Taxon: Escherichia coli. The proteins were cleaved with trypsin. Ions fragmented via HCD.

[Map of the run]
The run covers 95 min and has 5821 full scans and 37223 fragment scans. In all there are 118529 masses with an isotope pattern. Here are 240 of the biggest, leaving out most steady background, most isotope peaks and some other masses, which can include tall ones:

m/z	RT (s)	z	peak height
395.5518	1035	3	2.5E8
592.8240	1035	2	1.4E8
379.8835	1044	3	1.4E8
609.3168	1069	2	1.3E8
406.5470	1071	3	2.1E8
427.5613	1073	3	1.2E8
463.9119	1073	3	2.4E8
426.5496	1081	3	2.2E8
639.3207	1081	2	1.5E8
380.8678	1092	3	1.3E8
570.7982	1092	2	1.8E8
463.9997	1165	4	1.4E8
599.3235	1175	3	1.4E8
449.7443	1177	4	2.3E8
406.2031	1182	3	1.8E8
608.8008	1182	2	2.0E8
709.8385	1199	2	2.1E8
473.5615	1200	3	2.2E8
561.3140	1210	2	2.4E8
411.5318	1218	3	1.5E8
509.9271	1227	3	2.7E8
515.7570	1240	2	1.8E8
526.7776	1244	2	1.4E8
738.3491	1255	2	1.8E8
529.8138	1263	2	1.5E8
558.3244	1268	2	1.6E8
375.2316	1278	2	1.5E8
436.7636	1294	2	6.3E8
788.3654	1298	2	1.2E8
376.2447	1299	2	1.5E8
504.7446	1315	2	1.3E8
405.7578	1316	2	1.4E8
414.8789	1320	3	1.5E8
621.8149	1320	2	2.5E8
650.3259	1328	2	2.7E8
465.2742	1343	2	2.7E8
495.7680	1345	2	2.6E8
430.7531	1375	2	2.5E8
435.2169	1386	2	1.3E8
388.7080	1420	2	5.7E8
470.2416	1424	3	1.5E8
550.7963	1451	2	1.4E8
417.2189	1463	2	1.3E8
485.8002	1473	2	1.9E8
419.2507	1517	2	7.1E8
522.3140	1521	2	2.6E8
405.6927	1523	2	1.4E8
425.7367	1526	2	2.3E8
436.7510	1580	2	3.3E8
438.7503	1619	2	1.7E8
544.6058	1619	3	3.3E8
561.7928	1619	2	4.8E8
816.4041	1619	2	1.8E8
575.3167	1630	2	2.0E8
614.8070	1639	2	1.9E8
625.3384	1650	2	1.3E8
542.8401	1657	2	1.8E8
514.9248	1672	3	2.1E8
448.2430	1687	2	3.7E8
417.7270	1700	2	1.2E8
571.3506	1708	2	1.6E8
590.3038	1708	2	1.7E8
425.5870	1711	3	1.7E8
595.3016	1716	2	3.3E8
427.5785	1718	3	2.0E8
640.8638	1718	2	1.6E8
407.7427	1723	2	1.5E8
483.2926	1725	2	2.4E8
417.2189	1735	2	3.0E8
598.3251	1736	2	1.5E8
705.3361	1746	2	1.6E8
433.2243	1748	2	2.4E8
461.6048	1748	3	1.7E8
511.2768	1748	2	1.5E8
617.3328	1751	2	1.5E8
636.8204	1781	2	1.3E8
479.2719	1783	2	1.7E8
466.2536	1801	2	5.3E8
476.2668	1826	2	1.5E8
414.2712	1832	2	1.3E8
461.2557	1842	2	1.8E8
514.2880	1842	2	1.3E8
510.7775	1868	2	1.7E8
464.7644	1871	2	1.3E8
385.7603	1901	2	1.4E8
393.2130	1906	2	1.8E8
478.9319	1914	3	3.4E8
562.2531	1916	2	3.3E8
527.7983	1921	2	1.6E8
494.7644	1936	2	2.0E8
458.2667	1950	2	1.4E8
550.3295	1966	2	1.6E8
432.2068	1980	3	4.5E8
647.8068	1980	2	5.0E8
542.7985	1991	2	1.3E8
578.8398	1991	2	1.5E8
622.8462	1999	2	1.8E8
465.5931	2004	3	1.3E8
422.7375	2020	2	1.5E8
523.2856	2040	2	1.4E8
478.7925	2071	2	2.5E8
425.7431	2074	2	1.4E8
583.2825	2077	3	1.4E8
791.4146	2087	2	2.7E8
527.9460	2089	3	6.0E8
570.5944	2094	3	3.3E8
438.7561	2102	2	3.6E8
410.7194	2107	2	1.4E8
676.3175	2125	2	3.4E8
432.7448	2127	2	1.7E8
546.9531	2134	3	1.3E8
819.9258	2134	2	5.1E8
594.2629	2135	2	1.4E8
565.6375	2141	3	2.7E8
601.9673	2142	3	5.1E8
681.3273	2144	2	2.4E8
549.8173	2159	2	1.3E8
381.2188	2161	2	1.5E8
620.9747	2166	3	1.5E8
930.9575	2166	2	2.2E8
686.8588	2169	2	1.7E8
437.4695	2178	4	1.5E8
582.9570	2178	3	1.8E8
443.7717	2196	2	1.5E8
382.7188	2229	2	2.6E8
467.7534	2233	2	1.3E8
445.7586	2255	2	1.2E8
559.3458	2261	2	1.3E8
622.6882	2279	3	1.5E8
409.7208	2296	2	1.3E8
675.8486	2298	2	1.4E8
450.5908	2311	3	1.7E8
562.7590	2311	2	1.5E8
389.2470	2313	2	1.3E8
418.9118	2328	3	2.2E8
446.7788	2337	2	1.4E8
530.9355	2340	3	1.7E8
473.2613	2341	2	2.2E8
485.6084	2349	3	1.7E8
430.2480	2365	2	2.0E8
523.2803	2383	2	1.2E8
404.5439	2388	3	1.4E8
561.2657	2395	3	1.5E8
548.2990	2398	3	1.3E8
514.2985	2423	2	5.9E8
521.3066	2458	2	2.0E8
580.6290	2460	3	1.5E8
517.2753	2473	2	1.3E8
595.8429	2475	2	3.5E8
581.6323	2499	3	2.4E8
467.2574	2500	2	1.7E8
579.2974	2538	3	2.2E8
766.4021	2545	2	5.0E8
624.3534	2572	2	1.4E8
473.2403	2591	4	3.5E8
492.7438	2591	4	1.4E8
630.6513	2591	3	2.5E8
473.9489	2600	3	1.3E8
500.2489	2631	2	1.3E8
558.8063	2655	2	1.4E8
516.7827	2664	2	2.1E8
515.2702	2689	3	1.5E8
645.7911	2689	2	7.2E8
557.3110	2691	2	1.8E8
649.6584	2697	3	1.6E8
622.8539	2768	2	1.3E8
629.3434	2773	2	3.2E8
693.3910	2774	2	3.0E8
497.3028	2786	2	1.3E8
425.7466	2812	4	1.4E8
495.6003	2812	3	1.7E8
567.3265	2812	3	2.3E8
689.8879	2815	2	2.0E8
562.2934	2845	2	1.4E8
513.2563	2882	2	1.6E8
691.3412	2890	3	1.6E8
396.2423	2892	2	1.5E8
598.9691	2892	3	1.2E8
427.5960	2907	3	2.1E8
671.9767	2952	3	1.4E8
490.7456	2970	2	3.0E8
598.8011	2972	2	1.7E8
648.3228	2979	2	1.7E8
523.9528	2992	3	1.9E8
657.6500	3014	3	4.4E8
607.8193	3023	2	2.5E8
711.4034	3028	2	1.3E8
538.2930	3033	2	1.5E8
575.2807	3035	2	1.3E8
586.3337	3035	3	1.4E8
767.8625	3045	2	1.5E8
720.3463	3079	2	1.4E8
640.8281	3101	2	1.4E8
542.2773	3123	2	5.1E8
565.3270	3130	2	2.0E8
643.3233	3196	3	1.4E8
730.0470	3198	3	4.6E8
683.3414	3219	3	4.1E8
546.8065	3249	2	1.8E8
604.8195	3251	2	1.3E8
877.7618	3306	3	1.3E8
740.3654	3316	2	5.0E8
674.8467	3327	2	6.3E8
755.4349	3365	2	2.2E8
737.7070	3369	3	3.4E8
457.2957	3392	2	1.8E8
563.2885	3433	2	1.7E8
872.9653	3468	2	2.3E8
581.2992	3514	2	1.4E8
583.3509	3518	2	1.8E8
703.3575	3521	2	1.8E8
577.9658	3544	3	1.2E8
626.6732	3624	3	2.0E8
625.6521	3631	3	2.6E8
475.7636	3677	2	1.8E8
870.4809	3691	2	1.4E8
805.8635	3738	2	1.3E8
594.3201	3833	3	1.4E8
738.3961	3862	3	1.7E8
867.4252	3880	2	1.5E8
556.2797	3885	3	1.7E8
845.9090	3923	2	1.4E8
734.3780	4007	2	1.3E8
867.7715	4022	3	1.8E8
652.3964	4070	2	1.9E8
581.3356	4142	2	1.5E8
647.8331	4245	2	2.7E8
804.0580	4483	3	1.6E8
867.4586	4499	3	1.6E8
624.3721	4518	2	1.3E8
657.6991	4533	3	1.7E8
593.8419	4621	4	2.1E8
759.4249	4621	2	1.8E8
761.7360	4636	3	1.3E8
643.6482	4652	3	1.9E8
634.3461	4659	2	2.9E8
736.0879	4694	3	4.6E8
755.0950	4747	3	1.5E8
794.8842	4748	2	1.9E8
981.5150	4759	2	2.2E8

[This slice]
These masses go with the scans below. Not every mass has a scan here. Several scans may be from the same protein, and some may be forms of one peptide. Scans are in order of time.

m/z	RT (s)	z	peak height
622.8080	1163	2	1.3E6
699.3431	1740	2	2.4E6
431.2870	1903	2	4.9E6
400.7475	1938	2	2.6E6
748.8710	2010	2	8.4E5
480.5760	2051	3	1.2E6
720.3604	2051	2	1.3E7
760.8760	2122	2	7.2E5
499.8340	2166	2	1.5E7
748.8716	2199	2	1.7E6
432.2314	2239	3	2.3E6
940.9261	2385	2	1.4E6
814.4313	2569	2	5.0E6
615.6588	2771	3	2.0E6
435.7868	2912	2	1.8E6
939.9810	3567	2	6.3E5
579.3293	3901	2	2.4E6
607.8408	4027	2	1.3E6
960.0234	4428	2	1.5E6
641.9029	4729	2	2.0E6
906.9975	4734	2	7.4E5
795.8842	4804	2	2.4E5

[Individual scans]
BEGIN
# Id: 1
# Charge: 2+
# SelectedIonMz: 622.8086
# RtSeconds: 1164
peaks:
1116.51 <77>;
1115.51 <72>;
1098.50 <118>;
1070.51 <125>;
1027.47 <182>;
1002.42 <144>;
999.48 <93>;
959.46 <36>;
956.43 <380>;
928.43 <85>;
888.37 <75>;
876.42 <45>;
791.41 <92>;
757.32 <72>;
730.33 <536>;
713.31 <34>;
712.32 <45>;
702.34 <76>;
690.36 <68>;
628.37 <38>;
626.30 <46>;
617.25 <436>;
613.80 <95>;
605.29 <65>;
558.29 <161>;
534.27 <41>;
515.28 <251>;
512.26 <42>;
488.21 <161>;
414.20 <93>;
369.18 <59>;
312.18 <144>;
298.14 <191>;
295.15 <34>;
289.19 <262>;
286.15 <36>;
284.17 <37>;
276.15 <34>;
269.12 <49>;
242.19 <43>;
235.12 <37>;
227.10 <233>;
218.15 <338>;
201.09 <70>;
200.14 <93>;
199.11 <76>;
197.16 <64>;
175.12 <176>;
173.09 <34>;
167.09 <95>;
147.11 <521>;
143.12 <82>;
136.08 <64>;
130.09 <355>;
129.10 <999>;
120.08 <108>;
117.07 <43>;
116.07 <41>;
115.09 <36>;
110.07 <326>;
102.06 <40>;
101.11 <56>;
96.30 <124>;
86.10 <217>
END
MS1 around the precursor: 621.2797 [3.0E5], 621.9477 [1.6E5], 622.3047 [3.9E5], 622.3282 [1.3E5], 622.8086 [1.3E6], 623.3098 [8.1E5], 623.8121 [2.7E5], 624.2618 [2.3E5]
First choice: ERSDEIPEAAK [confident, 99%]
Protein: Met repressor (metJ, P0A8U8)
Peak labels: 86.10 [immonium L/I], 101.11 [immonium K], 102.06 [a1], 129.10 [y1-H2O], 130.09 [y1-NH3], 147.11 [y1], 173.09 [internal-EA-CO], 199.11 [internal-PE-CO], 200.14 [y2-H2O], 201.09 [internal-EA], 218.15 [y2], 227.10 [internal-PE], 269.12 [b2-NH3], 286.15 [b2], 289.19 [y3], 298.14 [internal-PEA], 369.18 [internal-PEAA], 414.20 [b7++], 488.21 [b4], 515.28 [y5], 558.29 [y10++], 613.80 [p-H2O++], 617.25 [b5], 628.37 [y6], 702.34 [a6], 712.32 [b6-H2O], 713.31 [b6-NH3], 730.33 [b6], 928.43 [a8], 956.43 [b8], 959.46 [y9], 999.48 [a9], 1027.47 [b9], 1070.51 [a10], 1098.50 [b10]

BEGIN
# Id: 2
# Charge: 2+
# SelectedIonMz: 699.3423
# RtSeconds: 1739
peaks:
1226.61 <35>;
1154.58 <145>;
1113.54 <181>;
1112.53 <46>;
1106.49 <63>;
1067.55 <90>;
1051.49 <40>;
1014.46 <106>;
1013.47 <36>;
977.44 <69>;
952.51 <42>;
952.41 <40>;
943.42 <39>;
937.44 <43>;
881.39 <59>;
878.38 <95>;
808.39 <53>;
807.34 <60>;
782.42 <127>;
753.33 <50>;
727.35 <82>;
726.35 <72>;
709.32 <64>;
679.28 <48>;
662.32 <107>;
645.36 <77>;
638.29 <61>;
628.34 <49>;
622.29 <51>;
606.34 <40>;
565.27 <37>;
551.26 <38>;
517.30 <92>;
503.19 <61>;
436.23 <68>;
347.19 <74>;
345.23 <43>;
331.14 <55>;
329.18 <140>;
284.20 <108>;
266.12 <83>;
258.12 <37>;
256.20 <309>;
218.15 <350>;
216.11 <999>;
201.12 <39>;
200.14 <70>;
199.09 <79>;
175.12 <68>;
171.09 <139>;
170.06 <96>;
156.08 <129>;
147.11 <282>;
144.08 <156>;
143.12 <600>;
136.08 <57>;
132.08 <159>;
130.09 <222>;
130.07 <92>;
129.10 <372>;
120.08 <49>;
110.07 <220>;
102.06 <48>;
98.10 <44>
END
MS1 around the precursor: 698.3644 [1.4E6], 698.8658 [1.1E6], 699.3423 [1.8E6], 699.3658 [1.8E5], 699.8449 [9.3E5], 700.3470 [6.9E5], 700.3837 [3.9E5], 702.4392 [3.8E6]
First choice: [+57.0215]-WSDGLHQAVEAK [fairly confident, 90%]
Protein: Protein translocase subunit SecA (secA, P10408)
Peak labels: 102.06 [immonium E], 110.07 [immonium H], 129.10 [y1-H2O], 130.09 [y1-NH3], 147.11 [y1], 200.14 [y2-H2O], 201.12 [y2-NH3], 216.11 [a1], 218.15 [y2], 266.12 [internal-HQ], 329.18 [y3-H2O], 331.14 [b2], 347.19 [y3], 436.23 [internal-GLHQ], 503.19 [b4], 517.30 [y5], 628.34 [y6-NH3], 645.36 [y6], 753.33 [b6], 782.42 [y7], 881.39 [b7], 952.41 [b8], 952.51 [y9], 1051.49 [b9], 1067.55 [y10], 1154.58 [y11]

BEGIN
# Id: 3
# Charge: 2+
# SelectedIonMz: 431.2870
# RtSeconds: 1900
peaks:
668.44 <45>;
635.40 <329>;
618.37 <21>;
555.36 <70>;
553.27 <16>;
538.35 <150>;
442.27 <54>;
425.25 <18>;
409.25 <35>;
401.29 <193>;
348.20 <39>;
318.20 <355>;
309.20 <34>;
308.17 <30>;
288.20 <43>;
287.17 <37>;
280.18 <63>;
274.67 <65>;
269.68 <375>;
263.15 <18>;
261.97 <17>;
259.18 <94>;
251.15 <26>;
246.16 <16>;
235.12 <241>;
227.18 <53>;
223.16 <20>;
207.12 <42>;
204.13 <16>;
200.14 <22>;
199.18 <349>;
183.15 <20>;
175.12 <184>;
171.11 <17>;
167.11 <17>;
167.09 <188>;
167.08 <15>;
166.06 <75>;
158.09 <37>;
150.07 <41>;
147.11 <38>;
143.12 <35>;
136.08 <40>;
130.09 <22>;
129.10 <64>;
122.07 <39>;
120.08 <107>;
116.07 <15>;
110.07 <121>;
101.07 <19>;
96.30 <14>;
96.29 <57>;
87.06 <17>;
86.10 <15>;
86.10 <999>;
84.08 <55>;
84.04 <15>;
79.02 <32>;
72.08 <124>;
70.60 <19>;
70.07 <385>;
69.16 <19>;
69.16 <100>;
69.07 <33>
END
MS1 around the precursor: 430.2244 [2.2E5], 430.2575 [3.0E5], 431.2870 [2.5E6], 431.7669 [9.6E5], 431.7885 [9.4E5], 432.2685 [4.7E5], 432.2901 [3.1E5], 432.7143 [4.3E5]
First choice: IIPHLIR [leaning, 75%]
Protein: Protein translocase subunit SecA (secA, P10408), if the peptide is right
Peak labels: 70.07 [immonium P], 86.10 [immonium L/I], 110.07 [immonium H], 158.09 [y1-NH3], 175.12 [y1], 199.18 [a2], 207.12 [internal-PH-CO], 223.16 [internal-HL-CO], 227.18 [b2], 235.12 [internal-PH], 251.15 [internal-HL], 269.68 [y4++], 288.20 [y2], 318.20 [y5++], 348.20 [internal-IPH], 401.29 [y3], 538.35 [y4], 618.37 [y5-NH3], 635.40 [y5]

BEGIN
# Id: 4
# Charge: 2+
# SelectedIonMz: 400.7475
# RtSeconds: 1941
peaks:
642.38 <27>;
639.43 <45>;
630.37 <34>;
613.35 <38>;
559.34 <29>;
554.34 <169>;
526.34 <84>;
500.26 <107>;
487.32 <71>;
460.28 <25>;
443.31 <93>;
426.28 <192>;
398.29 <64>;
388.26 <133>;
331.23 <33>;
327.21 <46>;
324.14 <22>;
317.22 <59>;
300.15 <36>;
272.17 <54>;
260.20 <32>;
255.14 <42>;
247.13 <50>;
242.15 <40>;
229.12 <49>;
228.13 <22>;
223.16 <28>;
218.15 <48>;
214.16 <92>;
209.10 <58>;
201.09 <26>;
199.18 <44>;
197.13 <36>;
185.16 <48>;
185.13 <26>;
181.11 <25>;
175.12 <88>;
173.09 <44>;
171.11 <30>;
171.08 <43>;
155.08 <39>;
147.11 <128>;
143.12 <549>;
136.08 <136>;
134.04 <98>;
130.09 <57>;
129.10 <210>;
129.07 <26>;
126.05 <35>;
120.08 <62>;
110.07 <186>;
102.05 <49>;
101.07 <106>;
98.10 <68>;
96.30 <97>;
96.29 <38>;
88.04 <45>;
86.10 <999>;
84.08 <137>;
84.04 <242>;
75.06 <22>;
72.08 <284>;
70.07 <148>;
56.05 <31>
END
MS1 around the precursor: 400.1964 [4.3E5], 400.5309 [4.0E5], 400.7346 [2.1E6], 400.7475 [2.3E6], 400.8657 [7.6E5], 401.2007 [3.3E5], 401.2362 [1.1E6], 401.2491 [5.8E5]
First choice: [+57.0215]-LAVELAK [leaning, 70%]
Protein: Malonyl CoA-acyl carrier protein transacylase (fabD, Q8X8I7), if the peptide is right
Peak labels: 72.08 [immonium V], 84.04 [immonium E-H2O], 84.08 [immonium K-NH3], 86.10 [immonium L/I], 102.05 [immonium E], 129.10 [y1-H2O], 130.09 [y1-NH3], 143.12 [a1], 147.11 [y1], 171.11 [b1], 214.16 [a2], 218.15 [y2], 242.15 [b2], 300.15 [internal-AVE], 331.23 [y3], 460.28 [y4], 559.34 [y5], 630.37 [y6]

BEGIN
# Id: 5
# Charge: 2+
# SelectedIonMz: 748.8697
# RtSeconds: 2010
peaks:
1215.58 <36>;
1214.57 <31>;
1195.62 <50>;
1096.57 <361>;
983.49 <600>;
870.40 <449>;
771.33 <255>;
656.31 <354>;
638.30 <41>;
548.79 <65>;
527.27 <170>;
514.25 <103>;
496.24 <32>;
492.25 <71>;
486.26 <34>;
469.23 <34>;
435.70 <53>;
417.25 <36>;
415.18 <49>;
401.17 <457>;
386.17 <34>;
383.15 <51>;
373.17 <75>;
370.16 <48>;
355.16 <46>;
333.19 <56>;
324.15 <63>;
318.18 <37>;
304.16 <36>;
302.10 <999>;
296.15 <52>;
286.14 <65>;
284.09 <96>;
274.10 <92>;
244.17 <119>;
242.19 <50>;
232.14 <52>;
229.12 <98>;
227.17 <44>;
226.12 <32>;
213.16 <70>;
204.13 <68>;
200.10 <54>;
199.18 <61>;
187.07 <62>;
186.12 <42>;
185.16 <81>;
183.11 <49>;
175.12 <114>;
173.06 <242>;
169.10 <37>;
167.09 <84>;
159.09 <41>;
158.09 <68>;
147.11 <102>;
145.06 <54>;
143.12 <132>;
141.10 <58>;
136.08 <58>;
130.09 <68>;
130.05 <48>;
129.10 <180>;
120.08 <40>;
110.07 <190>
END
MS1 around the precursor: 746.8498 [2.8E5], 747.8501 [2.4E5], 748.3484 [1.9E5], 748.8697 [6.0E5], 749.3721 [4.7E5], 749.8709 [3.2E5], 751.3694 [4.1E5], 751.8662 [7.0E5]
First choice: DGEVIIVDEH[+57.0215]TGR [leaning, 75%]
Protein: Protein translocase subunit SecA (secA, P10408), if the peptide is right
Peak labels: 110.07 [immonium H], 145.06 [a2], 158.09 [y1-NH3], 173.06 [b2], 175.12 [y1], 185.16 [internal-VI-CO], 187.07 [internal-GE], 199.18 [internal-II-CO], 213.16 [internal-VI], 227.17 [internal-II], 229.12 [internal-EV], 232.14 [y2], 274.10 [a3], 284.09 [b3-H2O], 286.14 [internal-GEV], 302.10 [b3], 333.19 [y3], 373.17 [a4], 383.15 [b4-H2O], 386.17 [y6++], 401.17 [b4], 435.70 [y7++], 492.25 [y8++], 496.24 [b5-H2O], 514.25 [b5], 527.27 [y4], 548.79 [y9++], 638.30 [y5-H2O], 656.31 [y5], 771.33 [y6], 870.40 [y7], 983.49 [y8], 1096.57 [y9]

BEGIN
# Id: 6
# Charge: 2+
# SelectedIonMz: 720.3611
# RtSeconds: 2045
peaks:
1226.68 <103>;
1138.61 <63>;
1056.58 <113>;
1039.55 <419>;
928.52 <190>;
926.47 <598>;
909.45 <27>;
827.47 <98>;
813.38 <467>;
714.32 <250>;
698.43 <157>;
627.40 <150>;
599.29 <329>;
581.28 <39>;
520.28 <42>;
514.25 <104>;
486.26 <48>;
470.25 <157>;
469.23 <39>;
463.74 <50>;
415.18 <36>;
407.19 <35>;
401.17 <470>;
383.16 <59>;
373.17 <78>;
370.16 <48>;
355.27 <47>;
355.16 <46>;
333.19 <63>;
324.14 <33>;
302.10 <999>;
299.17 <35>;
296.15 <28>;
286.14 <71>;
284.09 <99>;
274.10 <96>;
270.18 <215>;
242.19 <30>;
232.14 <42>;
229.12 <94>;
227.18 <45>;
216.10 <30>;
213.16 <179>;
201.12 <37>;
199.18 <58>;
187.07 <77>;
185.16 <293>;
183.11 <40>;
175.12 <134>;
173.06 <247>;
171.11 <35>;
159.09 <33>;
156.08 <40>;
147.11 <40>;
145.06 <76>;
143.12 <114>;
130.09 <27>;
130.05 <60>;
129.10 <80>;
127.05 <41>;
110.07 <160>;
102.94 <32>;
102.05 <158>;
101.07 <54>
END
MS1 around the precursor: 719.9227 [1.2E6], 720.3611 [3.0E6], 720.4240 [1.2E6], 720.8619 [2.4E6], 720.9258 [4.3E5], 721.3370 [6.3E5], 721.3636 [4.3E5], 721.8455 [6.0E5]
First choice: DGEVIIVDEHTGR [confident, 99%]
Protein: Protein translocase subunit SecA (secA, P10408)
Peak labels: 102.05 [immonium E], 110.07 [immonium H], 145.06 [a2], 173.06 [b2], 175.12 [y1], 185.16 [internal-VI-CO], 187.07 [internal-GE], 199.18 [internal-II-CO], 201.12 [internal-EV-CO], 213.16 [internal-VI], 227.18 [internal-II], 229.12 [internal-EV], 232.14 [y2], 274.10 [a3], 284.09 [b3-H2O], 286.14 [internal-GEV], 302.10 [b3], 333.19 [y3], 373.17 [a4], 383.16 [b4-H2O], 401.17 [b4], 407.19 [y7++], 463.74 [y8++], 470.25 [y4], 486.26 [a5], 514.25 [b5], 520.28 [y9++], 581.28 [y5-H2O], 599.29 [y5], 714.32 [y6], 813.38 [y7], 909.45 [y8-NH3], 926.47 [y8], 1039.55 [y9], 1138.61 [y10]

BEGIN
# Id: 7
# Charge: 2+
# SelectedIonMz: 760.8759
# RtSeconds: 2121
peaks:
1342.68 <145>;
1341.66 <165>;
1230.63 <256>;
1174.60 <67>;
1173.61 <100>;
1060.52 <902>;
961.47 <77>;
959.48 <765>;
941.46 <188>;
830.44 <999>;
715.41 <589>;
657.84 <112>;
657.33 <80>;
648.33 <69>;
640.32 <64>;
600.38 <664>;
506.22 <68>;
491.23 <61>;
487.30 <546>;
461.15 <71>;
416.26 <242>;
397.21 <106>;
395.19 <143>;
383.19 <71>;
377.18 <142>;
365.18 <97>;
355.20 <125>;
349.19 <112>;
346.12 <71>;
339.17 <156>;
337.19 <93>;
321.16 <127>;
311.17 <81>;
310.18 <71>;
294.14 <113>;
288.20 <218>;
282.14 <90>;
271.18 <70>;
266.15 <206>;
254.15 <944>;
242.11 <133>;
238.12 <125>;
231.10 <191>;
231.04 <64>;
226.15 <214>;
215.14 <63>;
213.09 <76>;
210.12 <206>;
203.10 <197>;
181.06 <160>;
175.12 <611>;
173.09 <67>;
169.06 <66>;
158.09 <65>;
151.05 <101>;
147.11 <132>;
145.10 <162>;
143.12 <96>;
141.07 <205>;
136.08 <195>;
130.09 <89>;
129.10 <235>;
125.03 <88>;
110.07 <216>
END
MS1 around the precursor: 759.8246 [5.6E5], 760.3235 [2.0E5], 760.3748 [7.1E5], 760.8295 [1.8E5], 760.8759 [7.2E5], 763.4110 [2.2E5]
First choice: unknown

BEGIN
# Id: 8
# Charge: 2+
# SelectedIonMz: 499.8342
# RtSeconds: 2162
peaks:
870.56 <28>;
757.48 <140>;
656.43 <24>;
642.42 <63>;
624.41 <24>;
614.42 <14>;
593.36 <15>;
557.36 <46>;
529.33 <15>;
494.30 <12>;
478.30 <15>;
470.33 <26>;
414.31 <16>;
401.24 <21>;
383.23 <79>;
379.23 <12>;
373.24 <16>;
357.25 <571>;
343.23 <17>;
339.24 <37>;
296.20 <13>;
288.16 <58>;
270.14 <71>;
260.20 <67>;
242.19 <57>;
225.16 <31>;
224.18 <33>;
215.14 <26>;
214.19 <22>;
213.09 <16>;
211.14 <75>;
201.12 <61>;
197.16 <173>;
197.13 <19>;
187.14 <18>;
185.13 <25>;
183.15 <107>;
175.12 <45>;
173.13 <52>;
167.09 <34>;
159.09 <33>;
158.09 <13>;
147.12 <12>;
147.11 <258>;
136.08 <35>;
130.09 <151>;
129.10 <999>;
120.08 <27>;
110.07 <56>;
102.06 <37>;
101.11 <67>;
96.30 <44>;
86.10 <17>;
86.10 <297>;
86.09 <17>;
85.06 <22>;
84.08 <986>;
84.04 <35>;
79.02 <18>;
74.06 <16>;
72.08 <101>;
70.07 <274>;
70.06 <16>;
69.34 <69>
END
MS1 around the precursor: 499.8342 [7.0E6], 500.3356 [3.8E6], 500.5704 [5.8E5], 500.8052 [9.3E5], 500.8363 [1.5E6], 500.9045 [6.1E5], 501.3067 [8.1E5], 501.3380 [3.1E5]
First choice: KITVSIPLK [confident, 99%]
Protein: Met repressor (metJ, P0A8U8)
Peak labels: 70.07 [immonium P], 72.08 [immonium V], 74.06 [immonium T], 84.08 [immonium K-NH3], 86.10 [immonium L/I], 101.11 [a1], 129.10 [y1-H2O], 130.09 [y1-NH3], 147.11 [y1], 214.19 [a2], 224.18 [b2-H2O], 225.16 [b2-NH3], 242.19 [b2], 260.20 [y2], 270.14 [internal-TVS-H2O], 288.16 [internal-TVS], 339.24 [y3-H2O], 343.23 [b3], 357.25 [y3], 401.24 [internal-ITVS], 470.33 [y4], 529.33 [b5], 557.36 [y5], 614.42 [a6], 624.41 [b6-H2O], 642.42 [b6], 656.43 [y6], 757.48 [y7], 870.56 [y8]

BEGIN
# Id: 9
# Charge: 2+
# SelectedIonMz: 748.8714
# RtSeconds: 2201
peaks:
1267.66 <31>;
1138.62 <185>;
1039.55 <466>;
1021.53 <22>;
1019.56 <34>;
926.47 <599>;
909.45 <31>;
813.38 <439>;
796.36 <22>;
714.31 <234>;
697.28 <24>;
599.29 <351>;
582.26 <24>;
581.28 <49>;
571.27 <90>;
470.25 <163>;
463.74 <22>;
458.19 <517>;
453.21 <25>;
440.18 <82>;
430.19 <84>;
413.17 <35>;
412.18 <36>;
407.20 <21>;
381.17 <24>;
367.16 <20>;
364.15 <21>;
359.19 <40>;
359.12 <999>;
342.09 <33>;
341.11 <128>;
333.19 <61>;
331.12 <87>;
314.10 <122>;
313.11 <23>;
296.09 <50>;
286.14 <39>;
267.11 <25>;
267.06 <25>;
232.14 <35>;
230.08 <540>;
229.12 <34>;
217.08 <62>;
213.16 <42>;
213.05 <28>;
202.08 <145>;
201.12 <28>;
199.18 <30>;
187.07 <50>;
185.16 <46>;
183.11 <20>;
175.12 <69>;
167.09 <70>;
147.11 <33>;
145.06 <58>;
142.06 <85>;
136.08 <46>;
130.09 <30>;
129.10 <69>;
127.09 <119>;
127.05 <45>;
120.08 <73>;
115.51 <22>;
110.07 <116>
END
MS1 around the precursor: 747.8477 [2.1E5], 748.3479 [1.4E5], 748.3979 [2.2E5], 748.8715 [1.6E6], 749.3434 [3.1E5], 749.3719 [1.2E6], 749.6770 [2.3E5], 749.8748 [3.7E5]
Compared with scan 6, the neutral mass is about 57.02 Da heavier. Shared peaks include that scan's y5, y6, y7, y7++, y8, y8++, y9 and y10. Moved by the same mass: that scan's b2 to 230.08, b3 to 359.12, b4 to 458.19, b5 to 571.27.
First choice: [+57.0215]-DGEVIIVDEHTGR [leaning, 65%]
Protein: Protein translocase subunit SecA (secA, P10408), if the peptide is right
Peak labels: 110.07 [immonium H], 145.06 [a1], 175.12 [y1], 185.16 [internal-VI-CO], 187.07 [internal-GE], 201.12 [internal-EV-CO], 202.08 [a2], 213.16 [internal-VI], 229.12 [internal-EV], 230.08 [b2], 232.14 [y2], 267.11 [internal-EH], 286.14 [internal-GEV], 331.12 [a3], 333.19 [y3], 341.11 [b3-H2O], 359.12 [b3], 407.20 [y7++], 430.19 [a4], 440.18 [b4-H2O], 458.19 [b4], 463.74 [y8++], 470.25 [y4], 571.27 [b5], 581.28 [y5-H2O], 582.26 [y5-NH3], 599.29 [y5], 697.28 [y6-NH3], 714.31 [y6], 796.36 [y7-NH3], 813.38 [y7], 909.45 [y8-NH3], 926.47 [y8], 1039.55 [y9], 1138.62 [y10], 1267.66 [y11]

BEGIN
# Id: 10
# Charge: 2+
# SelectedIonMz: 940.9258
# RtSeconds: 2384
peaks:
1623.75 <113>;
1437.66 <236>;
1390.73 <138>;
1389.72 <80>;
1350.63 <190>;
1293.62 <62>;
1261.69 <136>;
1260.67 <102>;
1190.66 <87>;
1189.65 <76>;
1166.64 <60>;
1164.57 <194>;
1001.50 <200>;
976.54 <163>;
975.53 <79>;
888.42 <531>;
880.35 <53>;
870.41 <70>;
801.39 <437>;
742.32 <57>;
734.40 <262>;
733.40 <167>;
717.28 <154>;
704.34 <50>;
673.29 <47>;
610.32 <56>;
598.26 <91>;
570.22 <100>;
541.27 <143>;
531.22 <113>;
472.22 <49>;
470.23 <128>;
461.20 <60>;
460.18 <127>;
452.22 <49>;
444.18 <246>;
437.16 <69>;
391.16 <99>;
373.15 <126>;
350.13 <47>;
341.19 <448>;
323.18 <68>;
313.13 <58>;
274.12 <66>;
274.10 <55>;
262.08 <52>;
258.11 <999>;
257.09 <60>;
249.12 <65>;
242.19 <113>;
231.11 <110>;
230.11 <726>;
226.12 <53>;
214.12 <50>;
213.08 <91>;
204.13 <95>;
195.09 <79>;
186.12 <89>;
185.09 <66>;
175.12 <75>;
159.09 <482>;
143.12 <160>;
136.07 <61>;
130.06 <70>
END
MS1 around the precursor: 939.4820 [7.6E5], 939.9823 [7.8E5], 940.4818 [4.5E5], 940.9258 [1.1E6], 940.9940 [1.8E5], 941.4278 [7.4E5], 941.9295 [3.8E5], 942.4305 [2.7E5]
First choice: [+57.0215]-AEWSGEYISPYAEHGK [leaning, 75%]
Protein: Met repressor (metJ, P0A8U8), if the peptide is right
Peak labels: 136.07 [immonium Y], 159.09 [immonium W], 185.09 [internal-SP], 186.12 [y2-H2O], 195.09 [internal-HG], 204.13 [y2], 230.11 [a2], 258.11 [b2], 274.10 [internal-SGE], 274.12 [internal-WS], 323.18 [y3-H2O], 341.19 [y3], 350.13 [internal-GEY], 437.16 [internal-SGEY], 444.18 [b3], 452.22 [y4-H2O], 460.18 [internal-EWSG], 461.20 [internal-PYAE], 470.23 [y4], 531.22 [b4], 541.27 [y5], 570.22 [b5-H2O], 598.26 [internal-PYAEH], 704.34 [y6], 717.28 [b6], 801.39 [y7], 870.41 [y8-H2O], 880.35 [b7], 888.42 [y8], 1001.50 [y9], 1164.57 [y10], 1350.63 [y12], 1437.66 [y13], 1623.75 [y14]

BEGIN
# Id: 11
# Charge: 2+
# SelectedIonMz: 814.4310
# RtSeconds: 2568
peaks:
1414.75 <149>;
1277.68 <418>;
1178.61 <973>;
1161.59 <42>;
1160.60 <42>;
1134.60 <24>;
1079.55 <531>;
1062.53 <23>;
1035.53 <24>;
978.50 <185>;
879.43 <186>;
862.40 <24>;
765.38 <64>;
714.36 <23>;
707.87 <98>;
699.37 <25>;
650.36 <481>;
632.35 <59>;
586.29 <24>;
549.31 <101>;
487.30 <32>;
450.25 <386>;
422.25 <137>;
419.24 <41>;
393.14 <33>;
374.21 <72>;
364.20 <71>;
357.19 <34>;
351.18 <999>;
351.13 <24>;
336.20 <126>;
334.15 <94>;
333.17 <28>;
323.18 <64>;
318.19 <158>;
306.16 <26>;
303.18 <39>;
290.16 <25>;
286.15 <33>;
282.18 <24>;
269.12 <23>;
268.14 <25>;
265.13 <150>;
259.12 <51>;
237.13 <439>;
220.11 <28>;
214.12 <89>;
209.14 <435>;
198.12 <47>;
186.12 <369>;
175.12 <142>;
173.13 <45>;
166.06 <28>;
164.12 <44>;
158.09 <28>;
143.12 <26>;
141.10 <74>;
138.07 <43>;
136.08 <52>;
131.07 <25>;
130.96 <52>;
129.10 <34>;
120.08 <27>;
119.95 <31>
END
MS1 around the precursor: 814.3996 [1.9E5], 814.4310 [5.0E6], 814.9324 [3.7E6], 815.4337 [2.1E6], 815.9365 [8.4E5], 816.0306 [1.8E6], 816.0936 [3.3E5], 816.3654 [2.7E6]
First choice: [+57.0215]-GVHVVTVNDYLAQR [leaning, 75%]
Protein: Protein translocase subunit SecA (secA, P10408), if the peptide is right
Peak labels: 136.08 [immonium Y], 158.09 [y1-NH3], 175.12 [y1], 186.12 [a2], 209.14 [internal-VH-CO], 214.12 [b2], 237.13 [internal-VH], 286.15 [y2-NH3], 303.18 [y2], 323.18 [a3], 333.17 [b3-H2O], 336.20 [internal-VHV], 351.18 [b3], 357.19 [y3-NH3], 374.21 [y3], 393.14 [internal-NDY], 422.25 [a4], 450.25 [b4], 487.30 [y4], 549.31 [b5], 632.35 [b6-H2O], 650.36 [b6], 707.87 [y12++], 765.38 [y6], 862.40 [y7-NH3], 879.43 [y7], 978.50 [b9], 1079.55 [y9], 1160.60 [y10-H2O], 1161.59 [y10-NH3], 1178.61 [y10], 1277.68 [y11], 1414.75 [y12]

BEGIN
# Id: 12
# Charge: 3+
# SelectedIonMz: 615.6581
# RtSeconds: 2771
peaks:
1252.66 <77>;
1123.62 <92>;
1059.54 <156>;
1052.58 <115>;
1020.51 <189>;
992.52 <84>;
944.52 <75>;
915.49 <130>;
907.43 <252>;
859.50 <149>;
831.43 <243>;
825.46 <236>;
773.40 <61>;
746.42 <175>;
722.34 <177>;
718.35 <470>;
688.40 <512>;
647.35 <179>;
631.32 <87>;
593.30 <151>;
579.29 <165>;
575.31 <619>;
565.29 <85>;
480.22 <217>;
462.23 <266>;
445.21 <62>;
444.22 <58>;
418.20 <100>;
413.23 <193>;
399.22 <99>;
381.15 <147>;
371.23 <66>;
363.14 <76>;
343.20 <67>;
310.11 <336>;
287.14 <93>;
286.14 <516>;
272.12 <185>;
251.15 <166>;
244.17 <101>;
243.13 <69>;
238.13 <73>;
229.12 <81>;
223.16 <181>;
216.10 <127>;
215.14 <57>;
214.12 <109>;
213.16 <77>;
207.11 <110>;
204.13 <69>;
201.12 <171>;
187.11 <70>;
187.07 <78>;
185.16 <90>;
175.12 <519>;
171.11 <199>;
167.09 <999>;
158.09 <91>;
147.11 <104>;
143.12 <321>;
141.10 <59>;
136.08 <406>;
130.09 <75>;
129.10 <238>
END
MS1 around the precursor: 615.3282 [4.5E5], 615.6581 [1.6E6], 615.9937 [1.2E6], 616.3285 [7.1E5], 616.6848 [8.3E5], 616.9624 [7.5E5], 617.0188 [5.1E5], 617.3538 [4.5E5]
First choice: [+57.0215]-HDAVLEAGGLHIIGTER [tentative, 40%]; else H[+57.0215]DAVLEAGGLHIIGTER [doubtful, 25%]
Protein: Protein translocase subunit SecA (secA, P10408), if the peptide is right
Peak labels under the best match: 143.12 [internal-AV-CO], 158.09 [y1-NH3], 167.09 [a1], 171.11 [internal-AV], 175.12 [y1], 185.16 [internal-VL-CO], 187.07 [internal-DA], 213.16 [internal-VL], 215.14 [internal-LE-CO], 223.16 [internal-LH-CO], 243.13 [internal-LE], 251.15 [internal-LH], 286.14 [internal-DAV], 310.11 [b2], 363.14 [b3-H2O], 381.15 [b3], 399.22 [internal-DAVL], 413.23 [y7++], 444.22 [y4-H2O], 445.21 [y4-NH3], 462.23 [y4], 480.22 [b4], 575.31 [y5], 579.29 [b11++], 593.30 [b5], 688.40 [y6], 722.34 [b6], 825.46 [y7], 907.43 [b9], 992.52 [a10], 1020.51 [b10], 1052.58 [y10], 1123.62 [y11], 1252.66 [y12]

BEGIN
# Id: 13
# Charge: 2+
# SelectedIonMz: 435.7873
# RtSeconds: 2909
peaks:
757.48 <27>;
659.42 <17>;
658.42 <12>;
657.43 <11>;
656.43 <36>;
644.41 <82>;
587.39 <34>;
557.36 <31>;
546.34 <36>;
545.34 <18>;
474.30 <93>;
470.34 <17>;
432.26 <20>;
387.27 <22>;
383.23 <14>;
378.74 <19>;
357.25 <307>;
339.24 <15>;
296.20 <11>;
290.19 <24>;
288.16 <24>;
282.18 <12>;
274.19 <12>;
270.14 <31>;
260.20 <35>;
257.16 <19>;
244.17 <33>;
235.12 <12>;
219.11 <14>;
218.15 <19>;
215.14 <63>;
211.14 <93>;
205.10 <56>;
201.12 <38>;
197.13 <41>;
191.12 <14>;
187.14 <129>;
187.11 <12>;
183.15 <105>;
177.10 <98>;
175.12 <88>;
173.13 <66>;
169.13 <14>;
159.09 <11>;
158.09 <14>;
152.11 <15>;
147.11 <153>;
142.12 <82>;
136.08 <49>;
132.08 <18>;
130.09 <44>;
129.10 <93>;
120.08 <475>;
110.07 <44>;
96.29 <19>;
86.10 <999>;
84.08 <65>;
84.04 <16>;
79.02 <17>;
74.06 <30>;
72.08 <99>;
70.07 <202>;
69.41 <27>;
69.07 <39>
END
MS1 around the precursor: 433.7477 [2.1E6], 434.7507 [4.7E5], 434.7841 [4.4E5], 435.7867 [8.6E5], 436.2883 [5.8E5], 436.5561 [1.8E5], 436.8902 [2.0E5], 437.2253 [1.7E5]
Relative to scan 8, the neutral mass is about 128.09 Da lighter. The peaks in common include that scan's y1, y2, y3, y4, y5, y6 and y7. Shifted by that mass: scan 8's b3 to 215.14 (b2 here).
First choice: ITVSIPLK [confident, 99%]
Protein: Met repressor (metJ, P0A8U8)
Peak labels: 70.07 [immonium P], 72.08 [immonium V], 74.06 [immonium T], 84.08 [immonium K-NH3], 86.10 [immonium L/I], 129.10 [y1-H2O], 130.09 [y1-NH3], 147.11 [y1], 173.13 [internal-TV-CO], 183.15 [internal-IP-CO], 187.11 [internal-VS], 187.14 [a2], 197.13 [b2-H2O], 201.12 [internal-TV], 211.14 [internal-IP], 215.14 [b2], 260.20 [y2], 270.14 [internal-TVS-H2O], 288.16 [internal-TVS], 296.20 [b3-H2O], 339.24 [y3-H2O], 357.25 [y3], 383.23 [b4-H2O], 470.34 [y4], 557.36 [y5], 656.43 [y6], 757.48 [y7]

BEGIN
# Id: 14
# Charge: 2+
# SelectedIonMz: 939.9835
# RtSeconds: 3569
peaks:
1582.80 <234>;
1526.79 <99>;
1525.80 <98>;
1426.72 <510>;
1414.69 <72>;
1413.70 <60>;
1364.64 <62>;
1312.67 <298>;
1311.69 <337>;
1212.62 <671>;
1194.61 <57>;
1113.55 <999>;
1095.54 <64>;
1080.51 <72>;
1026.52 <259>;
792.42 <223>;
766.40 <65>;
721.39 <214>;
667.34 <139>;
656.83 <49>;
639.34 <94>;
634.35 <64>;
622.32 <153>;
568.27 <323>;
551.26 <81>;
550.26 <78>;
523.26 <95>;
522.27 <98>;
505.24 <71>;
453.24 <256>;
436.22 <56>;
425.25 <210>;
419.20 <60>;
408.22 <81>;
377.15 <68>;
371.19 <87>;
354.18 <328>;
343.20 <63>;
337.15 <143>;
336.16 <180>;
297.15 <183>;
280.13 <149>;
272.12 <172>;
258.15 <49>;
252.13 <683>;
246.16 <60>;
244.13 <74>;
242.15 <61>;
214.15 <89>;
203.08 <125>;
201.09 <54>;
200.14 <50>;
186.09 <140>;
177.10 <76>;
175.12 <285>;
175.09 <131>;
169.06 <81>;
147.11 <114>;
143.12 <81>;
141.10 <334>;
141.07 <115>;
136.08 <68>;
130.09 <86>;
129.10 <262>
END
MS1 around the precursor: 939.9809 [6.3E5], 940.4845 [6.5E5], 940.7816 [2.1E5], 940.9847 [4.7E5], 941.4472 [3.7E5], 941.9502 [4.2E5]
First choice: no peptide assigned

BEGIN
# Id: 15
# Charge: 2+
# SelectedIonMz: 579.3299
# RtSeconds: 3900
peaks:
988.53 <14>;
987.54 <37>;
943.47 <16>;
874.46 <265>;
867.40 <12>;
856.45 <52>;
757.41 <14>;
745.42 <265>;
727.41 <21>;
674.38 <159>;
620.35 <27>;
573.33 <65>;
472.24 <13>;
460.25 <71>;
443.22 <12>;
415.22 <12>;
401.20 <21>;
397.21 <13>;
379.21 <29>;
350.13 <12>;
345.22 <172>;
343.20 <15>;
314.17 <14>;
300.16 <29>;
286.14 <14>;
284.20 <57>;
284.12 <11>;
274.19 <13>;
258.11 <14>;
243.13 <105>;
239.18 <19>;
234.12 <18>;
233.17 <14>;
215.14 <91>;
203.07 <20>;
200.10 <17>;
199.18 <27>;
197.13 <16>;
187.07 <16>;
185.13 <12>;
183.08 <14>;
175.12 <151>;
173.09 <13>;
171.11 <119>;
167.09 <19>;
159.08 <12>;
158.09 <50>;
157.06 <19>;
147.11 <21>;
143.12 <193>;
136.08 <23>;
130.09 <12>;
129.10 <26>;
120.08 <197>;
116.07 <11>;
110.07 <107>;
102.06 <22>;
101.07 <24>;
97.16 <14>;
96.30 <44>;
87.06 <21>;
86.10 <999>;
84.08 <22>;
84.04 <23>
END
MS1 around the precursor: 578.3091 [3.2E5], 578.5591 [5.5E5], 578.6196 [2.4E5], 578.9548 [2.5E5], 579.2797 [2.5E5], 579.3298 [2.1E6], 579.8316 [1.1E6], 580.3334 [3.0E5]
First choice: GLIEATLDAVR [confident, 99%]
Protein: Multidrug efflux pump subunit AcrB (acrB, P31224)
Peak labels: 84.04 [immonium E-H2O], 86.10 [immonium L/I], 102.06 [immonium E], 143.12 [a2], 158.09 [y1-NH3], 159.08 [internal-DA-CO], 171.11 [b2], 173.09 [internal-AT], 175.12 [y1], 187.07 [internal-DA], 197.13 [internal-TL-H2O], 215.14 [internal-TL], 243.13 [internal-IE], 274.19 [y2], 284.20 [b3], 300.16 [internal-LDA], 314.17 [internal-IEA], 345.22 [y3], 401.20 [internal-ATLD], 443.22 [y4-NH3], 460.25 [y4], 573.33 [y5], 674.38 [y6], 727.41 [y7-H2O], 745.42 [y7], 856.45 [y8-H2O], 874.46 [y8], 987.54 [y9]
Further peaks fit a co-eluting peptide: SDFAQMLDAHANFLR (3+), giving 203.07 [b2], 350.13 [b3], 620.35 [y5], 757.41 [y6], 943.47 [y8]

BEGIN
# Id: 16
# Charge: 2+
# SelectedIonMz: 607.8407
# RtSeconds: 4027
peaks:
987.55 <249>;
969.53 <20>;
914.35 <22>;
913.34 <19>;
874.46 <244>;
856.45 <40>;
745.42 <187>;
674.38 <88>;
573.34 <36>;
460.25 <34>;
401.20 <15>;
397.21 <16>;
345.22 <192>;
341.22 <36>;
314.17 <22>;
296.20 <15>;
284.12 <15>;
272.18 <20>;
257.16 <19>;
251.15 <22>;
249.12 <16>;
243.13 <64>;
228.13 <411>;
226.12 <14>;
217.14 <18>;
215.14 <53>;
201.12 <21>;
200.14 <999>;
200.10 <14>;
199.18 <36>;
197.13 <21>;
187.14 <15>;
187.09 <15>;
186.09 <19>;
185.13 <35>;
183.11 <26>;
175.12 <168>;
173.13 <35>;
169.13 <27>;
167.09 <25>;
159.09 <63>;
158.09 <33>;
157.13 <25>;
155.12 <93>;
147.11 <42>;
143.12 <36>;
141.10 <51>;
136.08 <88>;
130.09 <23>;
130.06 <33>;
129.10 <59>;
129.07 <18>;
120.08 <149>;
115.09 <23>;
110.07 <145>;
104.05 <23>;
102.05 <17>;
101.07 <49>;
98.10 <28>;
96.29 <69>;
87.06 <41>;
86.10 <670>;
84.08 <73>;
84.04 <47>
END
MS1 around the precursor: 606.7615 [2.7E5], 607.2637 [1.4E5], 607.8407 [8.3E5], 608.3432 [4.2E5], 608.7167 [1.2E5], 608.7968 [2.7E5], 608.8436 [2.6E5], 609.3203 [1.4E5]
Against scan 15, the neutral mass is about 57.02 Da heavier. The peaks in common include that scan's y1, y3, y4, y5, y6, y7, y8 and y9. Shifted by that mass: scan 15's b2 to 228.13, b3 to 341.22.
First choice: [+57.0215]-GLIEATLDAVR [leaning, 70%]
Protein: Multidrug efflux pump subunit AcrB (acrB, P31224), if the peptide is right
Peak labels: 84.04 [immonium E-H2O], 86.10 [immonium L/I], 87.06 [a1], 102.05 [immonium E], 158.09 [y1-NH3], 175.12 [y1], 187.14 [internal-TL-CO], 197.13 [internal-TL-H2O], 200.14 [a2], 215.14 [internal-TL], 228.13 [b2], 243.13 [internal-IE], 257.16 [y2-NH3], 314.17 [internal-IEA], 341.22 [b3], 345.22 [y3], 401.20 [internal-ATLD], 460.25 [y4], 573.34 [y5], 674.38 [y6], 745.42 [y7], 856.45 [y8-H2O], 874.46 [y8], 969.53 [y9-H2O], 987.55 [y9]

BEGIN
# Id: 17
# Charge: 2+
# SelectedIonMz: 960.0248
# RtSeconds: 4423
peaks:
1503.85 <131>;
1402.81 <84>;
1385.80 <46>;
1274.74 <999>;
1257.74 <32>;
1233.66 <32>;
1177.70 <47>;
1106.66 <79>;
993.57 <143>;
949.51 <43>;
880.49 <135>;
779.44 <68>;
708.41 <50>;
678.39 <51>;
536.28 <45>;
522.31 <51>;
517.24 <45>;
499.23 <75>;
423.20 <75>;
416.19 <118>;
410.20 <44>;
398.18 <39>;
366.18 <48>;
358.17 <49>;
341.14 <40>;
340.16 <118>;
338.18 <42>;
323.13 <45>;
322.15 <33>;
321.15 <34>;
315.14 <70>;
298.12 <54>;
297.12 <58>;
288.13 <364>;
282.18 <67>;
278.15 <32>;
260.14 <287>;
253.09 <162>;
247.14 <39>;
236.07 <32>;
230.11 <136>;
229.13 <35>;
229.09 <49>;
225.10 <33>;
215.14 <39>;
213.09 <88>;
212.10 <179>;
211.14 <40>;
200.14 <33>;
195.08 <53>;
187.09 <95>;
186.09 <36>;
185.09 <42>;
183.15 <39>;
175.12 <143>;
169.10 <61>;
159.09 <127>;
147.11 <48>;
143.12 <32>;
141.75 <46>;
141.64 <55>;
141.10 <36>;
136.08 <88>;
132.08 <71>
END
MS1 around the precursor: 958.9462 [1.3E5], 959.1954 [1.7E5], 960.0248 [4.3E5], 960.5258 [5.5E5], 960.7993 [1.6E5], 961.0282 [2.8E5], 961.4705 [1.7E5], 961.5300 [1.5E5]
First choice: TWQTQPALLTASVALYR [confident, 99%]
Protein: Malonyl CoA-acyl carrier protein transacylase (fabD, Q8X8I7)
Peak labels: 136.08 [immonium Y], 141.10 [internal-PA-CO], 159.09 [immonium W], 169.10 [internal-PA], 175.12 [y1], 212.10 [internal-QT-H2O], 215.14 [internal-LT], 230.11 [internal-QT], 260.14 [a2], 282.18 [internal-PAL], 288.13 [b2], 315.14 [internal-WQ], 321.15 [y2-NH3], 338.18 [y2], 340.16 [internal-QTQ-H2O], 358.17 [internal-QTQ], 398.18 [b3-H2O], 416.19 [b3], 499.23 [b4-H2O], 517.24 [b4], 522.31 [y4], 708.41 [y6], 779.44 [y7], 880.49 [y8], 993.57 [y9], 1106.66 [y10], 1177.70 [y11], 1257.74 [y12-NH3], 1274.74 [y12], 1402.81 [y13], 1503.85 [y14]

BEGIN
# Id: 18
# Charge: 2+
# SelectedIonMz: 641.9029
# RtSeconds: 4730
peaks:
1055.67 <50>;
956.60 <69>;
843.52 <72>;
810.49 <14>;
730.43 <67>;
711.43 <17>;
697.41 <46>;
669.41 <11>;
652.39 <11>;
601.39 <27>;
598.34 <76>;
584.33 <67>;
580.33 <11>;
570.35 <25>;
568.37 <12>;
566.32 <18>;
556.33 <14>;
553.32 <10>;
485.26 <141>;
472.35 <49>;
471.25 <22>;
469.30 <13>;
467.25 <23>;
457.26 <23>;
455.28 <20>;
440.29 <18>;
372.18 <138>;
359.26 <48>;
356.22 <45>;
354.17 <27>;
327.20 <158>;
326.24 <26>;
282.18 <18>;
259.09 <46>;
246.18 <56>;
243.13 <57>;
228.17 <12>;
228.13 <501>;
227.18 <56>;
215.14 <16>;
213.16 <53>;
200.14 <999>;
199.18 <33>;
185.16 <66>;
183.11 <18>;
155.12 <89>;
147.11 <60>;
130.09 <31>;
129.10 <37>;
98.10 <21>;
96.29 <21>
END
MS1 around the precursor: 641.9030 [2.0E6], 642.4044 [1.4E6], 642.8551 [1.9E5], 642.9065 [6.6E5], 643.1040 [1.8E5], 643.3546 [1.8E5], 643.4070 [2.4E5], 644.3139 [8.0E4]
First choice: [+57.0215]-GLVLIEELLVK [leaning, 70%]
Protein: Protein translocase subunit SecA (secA, P10408), if the peptide is right
Peak labels: 129.10 [y1-H2O], 130.09 [y1-NH3], 147.11 [y1], 185.16 [internal-LV-CO], 199.18 [internal-LI-CO], 200.14 [a2], 213.16 [internal-LV], 215.14 [internal-IE-CO], 227.18 [internal-LI], 228.13 [b2], 228.17 [y2-H2O], 243.13 [internal-IE], 246.18 [y2], 259.09 [internal-EE], 326.24 [internal-LVL], 327.20 [b3], 354.17 [internal-IEE-H2O], 356.22 [internal-LIE], 359.26 [y3], 372.18 [internal-IEE], 440.29 [b4], 455.28 [internal-VLIE], 472.35 [y4], 485.26 [internal-LIEE], 601.39 [y5], 730.43 [y6], 843.52 [y7], 956.60 [y8], 1055.67 [y9]

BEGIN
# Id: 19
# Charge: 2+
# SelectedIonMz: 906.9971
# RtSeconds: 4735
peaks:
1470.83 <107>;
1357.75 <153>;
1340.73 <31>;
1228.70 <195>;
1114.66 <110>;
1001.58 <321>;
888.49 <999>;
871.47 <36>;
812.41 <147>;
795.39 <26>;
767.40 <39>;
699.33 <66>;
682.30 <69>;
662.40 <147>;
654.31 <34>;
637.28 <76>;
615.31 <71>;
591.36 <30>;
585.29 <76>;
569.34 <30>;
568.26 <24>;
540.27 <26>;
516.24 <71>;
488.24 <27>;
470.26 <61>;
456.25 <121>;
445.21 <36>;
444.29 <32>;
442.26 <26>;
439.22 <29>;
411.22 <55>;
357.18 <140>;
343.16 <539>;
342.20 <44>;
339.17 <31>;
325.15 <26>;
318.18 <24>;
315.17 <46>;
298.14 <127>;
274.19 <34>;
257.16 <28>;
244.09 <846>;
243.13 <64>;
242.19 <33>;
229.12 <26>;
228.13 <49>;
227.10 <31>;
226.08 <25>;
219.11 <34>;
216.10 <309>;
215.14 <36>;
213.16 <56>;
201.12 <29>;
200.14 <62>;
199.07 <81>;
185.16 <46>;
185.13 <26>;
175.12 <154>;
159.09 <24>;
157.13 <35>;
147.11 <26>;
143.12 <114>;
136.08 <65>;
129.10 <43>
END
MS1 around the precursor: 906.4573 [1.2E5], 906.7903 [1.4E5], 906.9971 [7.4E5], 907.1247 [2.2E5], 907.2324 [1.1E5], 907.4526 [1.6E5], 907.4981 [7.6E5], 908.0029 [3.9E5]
First choice: [+57.0215]-GEVLENLIPEAFAVVR [leaning, 65%]; else GE[+57.0215]VLENLIPEAFAVVR [doubtful, 5%]
Protein: Protein translocase subunit SecA (secA, P10408), if the peptide is right
Peak labels under the best match: 175.12 [y1], 185.16 [internal-VL-CO], 200.14 [internal-NL-CO], 201.12 [internal-EV-CO], 213.16 [internal-VL], 215.14 [internal-LE-CO], 216.10 [a2], 219.11 [internal-AF], 226.08 [b2-H2O], 227.10 [internal-PE], 228.13 [internal-NL], 229.12 [internal-EV], 243.13 [internal-LE], 244.09 [b2], 257.16 [y2-NH3], 274.19 [y2], 298.14 [internal-PEA], 315.17 [a3], 318.18 [internal-FAV], 325.15 [b3-H2O], 339.17 [internal-LEN-H2O], 342.20 [internal-EVL], 343.16 [b3], 357.18 [internal-LEN], 411.22 [internal-IPEA], 444.29 [y4], 445.21 [internal-PEAF], 456.25 [b4], 470.26 [internal-LENL], 516.24 [internal-PEAFA], 585.29 [b5], 591.36 [y5], 615.31 [internal-PEAFAV], 662.40 [y6], 682.30 [b6-NH3], 699.33 [b6], 795.39 [b7-NH3], 812.41 [b7], 871.47 [y8-NH3], 888.49 [y8], 1001.58 [y9], 1114.66 [y10], 1228.70 [y11], 1340.73 [y12-NH3], 1357.75 [y12], 1470.83 [y13]

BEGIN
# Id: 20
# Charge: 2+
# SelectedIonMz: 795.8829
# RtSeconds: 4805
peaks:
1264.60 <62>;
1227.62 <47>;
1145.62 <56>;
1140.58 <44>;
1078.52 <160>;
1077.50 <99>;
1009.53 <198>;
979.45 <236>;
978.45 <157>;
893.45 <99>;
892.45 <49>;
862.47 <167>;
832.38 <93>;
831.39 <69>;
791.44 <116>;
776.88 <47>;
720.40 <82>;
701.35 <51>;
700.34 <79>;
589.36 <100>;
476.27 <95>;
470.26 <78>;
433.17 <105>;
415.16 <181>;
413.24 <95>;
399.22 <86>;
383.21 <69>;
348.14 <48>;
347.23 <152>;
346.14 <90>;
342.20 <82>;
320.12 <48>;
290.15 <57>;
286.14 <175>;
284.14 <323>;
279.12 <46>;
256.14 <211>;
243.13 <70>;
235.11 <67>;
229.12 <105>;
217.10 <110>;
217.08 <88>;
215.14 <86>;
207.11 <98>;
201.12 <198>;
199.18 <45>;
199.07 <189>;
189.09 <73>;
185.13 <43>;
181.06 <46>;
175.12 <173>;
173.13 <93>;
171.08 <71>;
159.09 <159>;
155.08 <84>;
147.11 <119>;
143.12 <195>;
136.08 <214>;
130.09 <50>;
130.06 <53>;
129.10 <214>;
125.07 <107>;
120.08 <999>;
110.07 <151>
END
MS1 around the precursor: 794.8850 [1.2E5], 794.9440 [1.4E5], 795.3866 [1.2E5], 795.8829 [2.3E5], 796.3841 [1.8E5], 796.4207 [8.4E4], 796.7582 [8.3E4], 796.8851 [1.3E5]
First choice: ESFSMFAAMLESLK [confident, 99%]
Protein: Protein translocase subunit SecA (secA, P10408)
Peak labels: 120.08 [immonium F], 129.10 [y1-H2O], 130.09 [y1-NH3], 147.11 [y1], 189.09 [a2], 199.07 [b2-H2O], 217.08 [b2], 290.15 [internal-FAA], 346.14 [b3-H2O], 347.23 [y3], 433.17 [b4-H2O], 476.27 [y4], 589.36 [y5], 720.40 [y6], 791.44 [y7], 862.47 [y8], 1009.53 [y9], 1140.58 [y10], 1227.62 [y11]

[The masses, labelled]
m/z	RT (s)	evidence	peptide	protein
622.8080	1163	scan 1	ERSDEIPEAAK	metJ
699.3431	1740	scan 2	[+57.0215]-WSDGLHQAVEAK	secA
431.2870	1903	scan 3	IIPHLIR (uncertain)	secA, if the peptide is right
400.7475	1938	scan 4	[+57.0215]-LAVELAK (uncertain)	fabD, if the peptide is right
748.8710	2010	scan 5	DGEVIIVDEH[+57.0215]TGR (uncertain)	secA, if the peptide is right
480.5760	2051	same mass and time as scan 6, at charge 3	DGEVIIVDEHTGR	secA
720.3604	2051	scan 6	DGEVIIVDEHTGR	secA
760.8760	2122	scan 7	no label	-
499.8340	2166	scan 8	KITVSIPLK	metJ
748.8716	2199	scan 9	[+57.0215]-DGEVIIVDEHTGR (uncertain)	secA, if the peptide is right
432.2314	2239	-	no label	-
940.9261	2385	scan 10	[+57.0215]-AEWSGEYISPYAEHGK (uncertain)	metJ, if the peptide is right
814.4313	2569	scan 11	[+57.0215]-GVHVVTVNDYLAQR (uncertain)	secA, if the peptide is right
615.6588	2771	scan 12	[+57.0215]-HDAVLEAGGLHIIGTER (only a guess)	secA, if the peptide is right
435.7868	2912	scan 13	ITVSIPLK	metJ
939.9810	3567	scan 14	no label	-
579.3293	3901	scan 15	GLIEATLDAVR	acrB
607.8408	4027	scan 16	[+57.0215]-GLIEATLDAVR (uncertain)	acrB, if the peptide is right
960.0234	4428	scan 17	TWQTQPALLTASVALYR	fabD
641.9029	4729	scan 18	[+57.0215]-GLVLIEELLVK (uncertain)	secA, if the peptide is right
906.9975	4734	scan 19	[+57.0215]-GEVLENLIPEAFAVVR (uncertain)	secA, if the peptide is right
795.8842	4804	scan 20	ESFSMFAAMLESLK	secA

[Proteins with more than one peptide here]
- Scans 1, 8 and 13: 3 peptides of Met repressor (metJ, P0A8U8). These scans cover residues 24-32 and 80-90 of its 105 residues. Scan 10 may belong here too.
- Scans 2, 6 and 20: 3 peptides of Protein translocase subunit SecA (secA, P10408). These scans cover residues 330-342, 349-360 and 806-819 of its 901 residues. Scans 3, 5, 9, 11, 12, 18 and 19 may belong here too.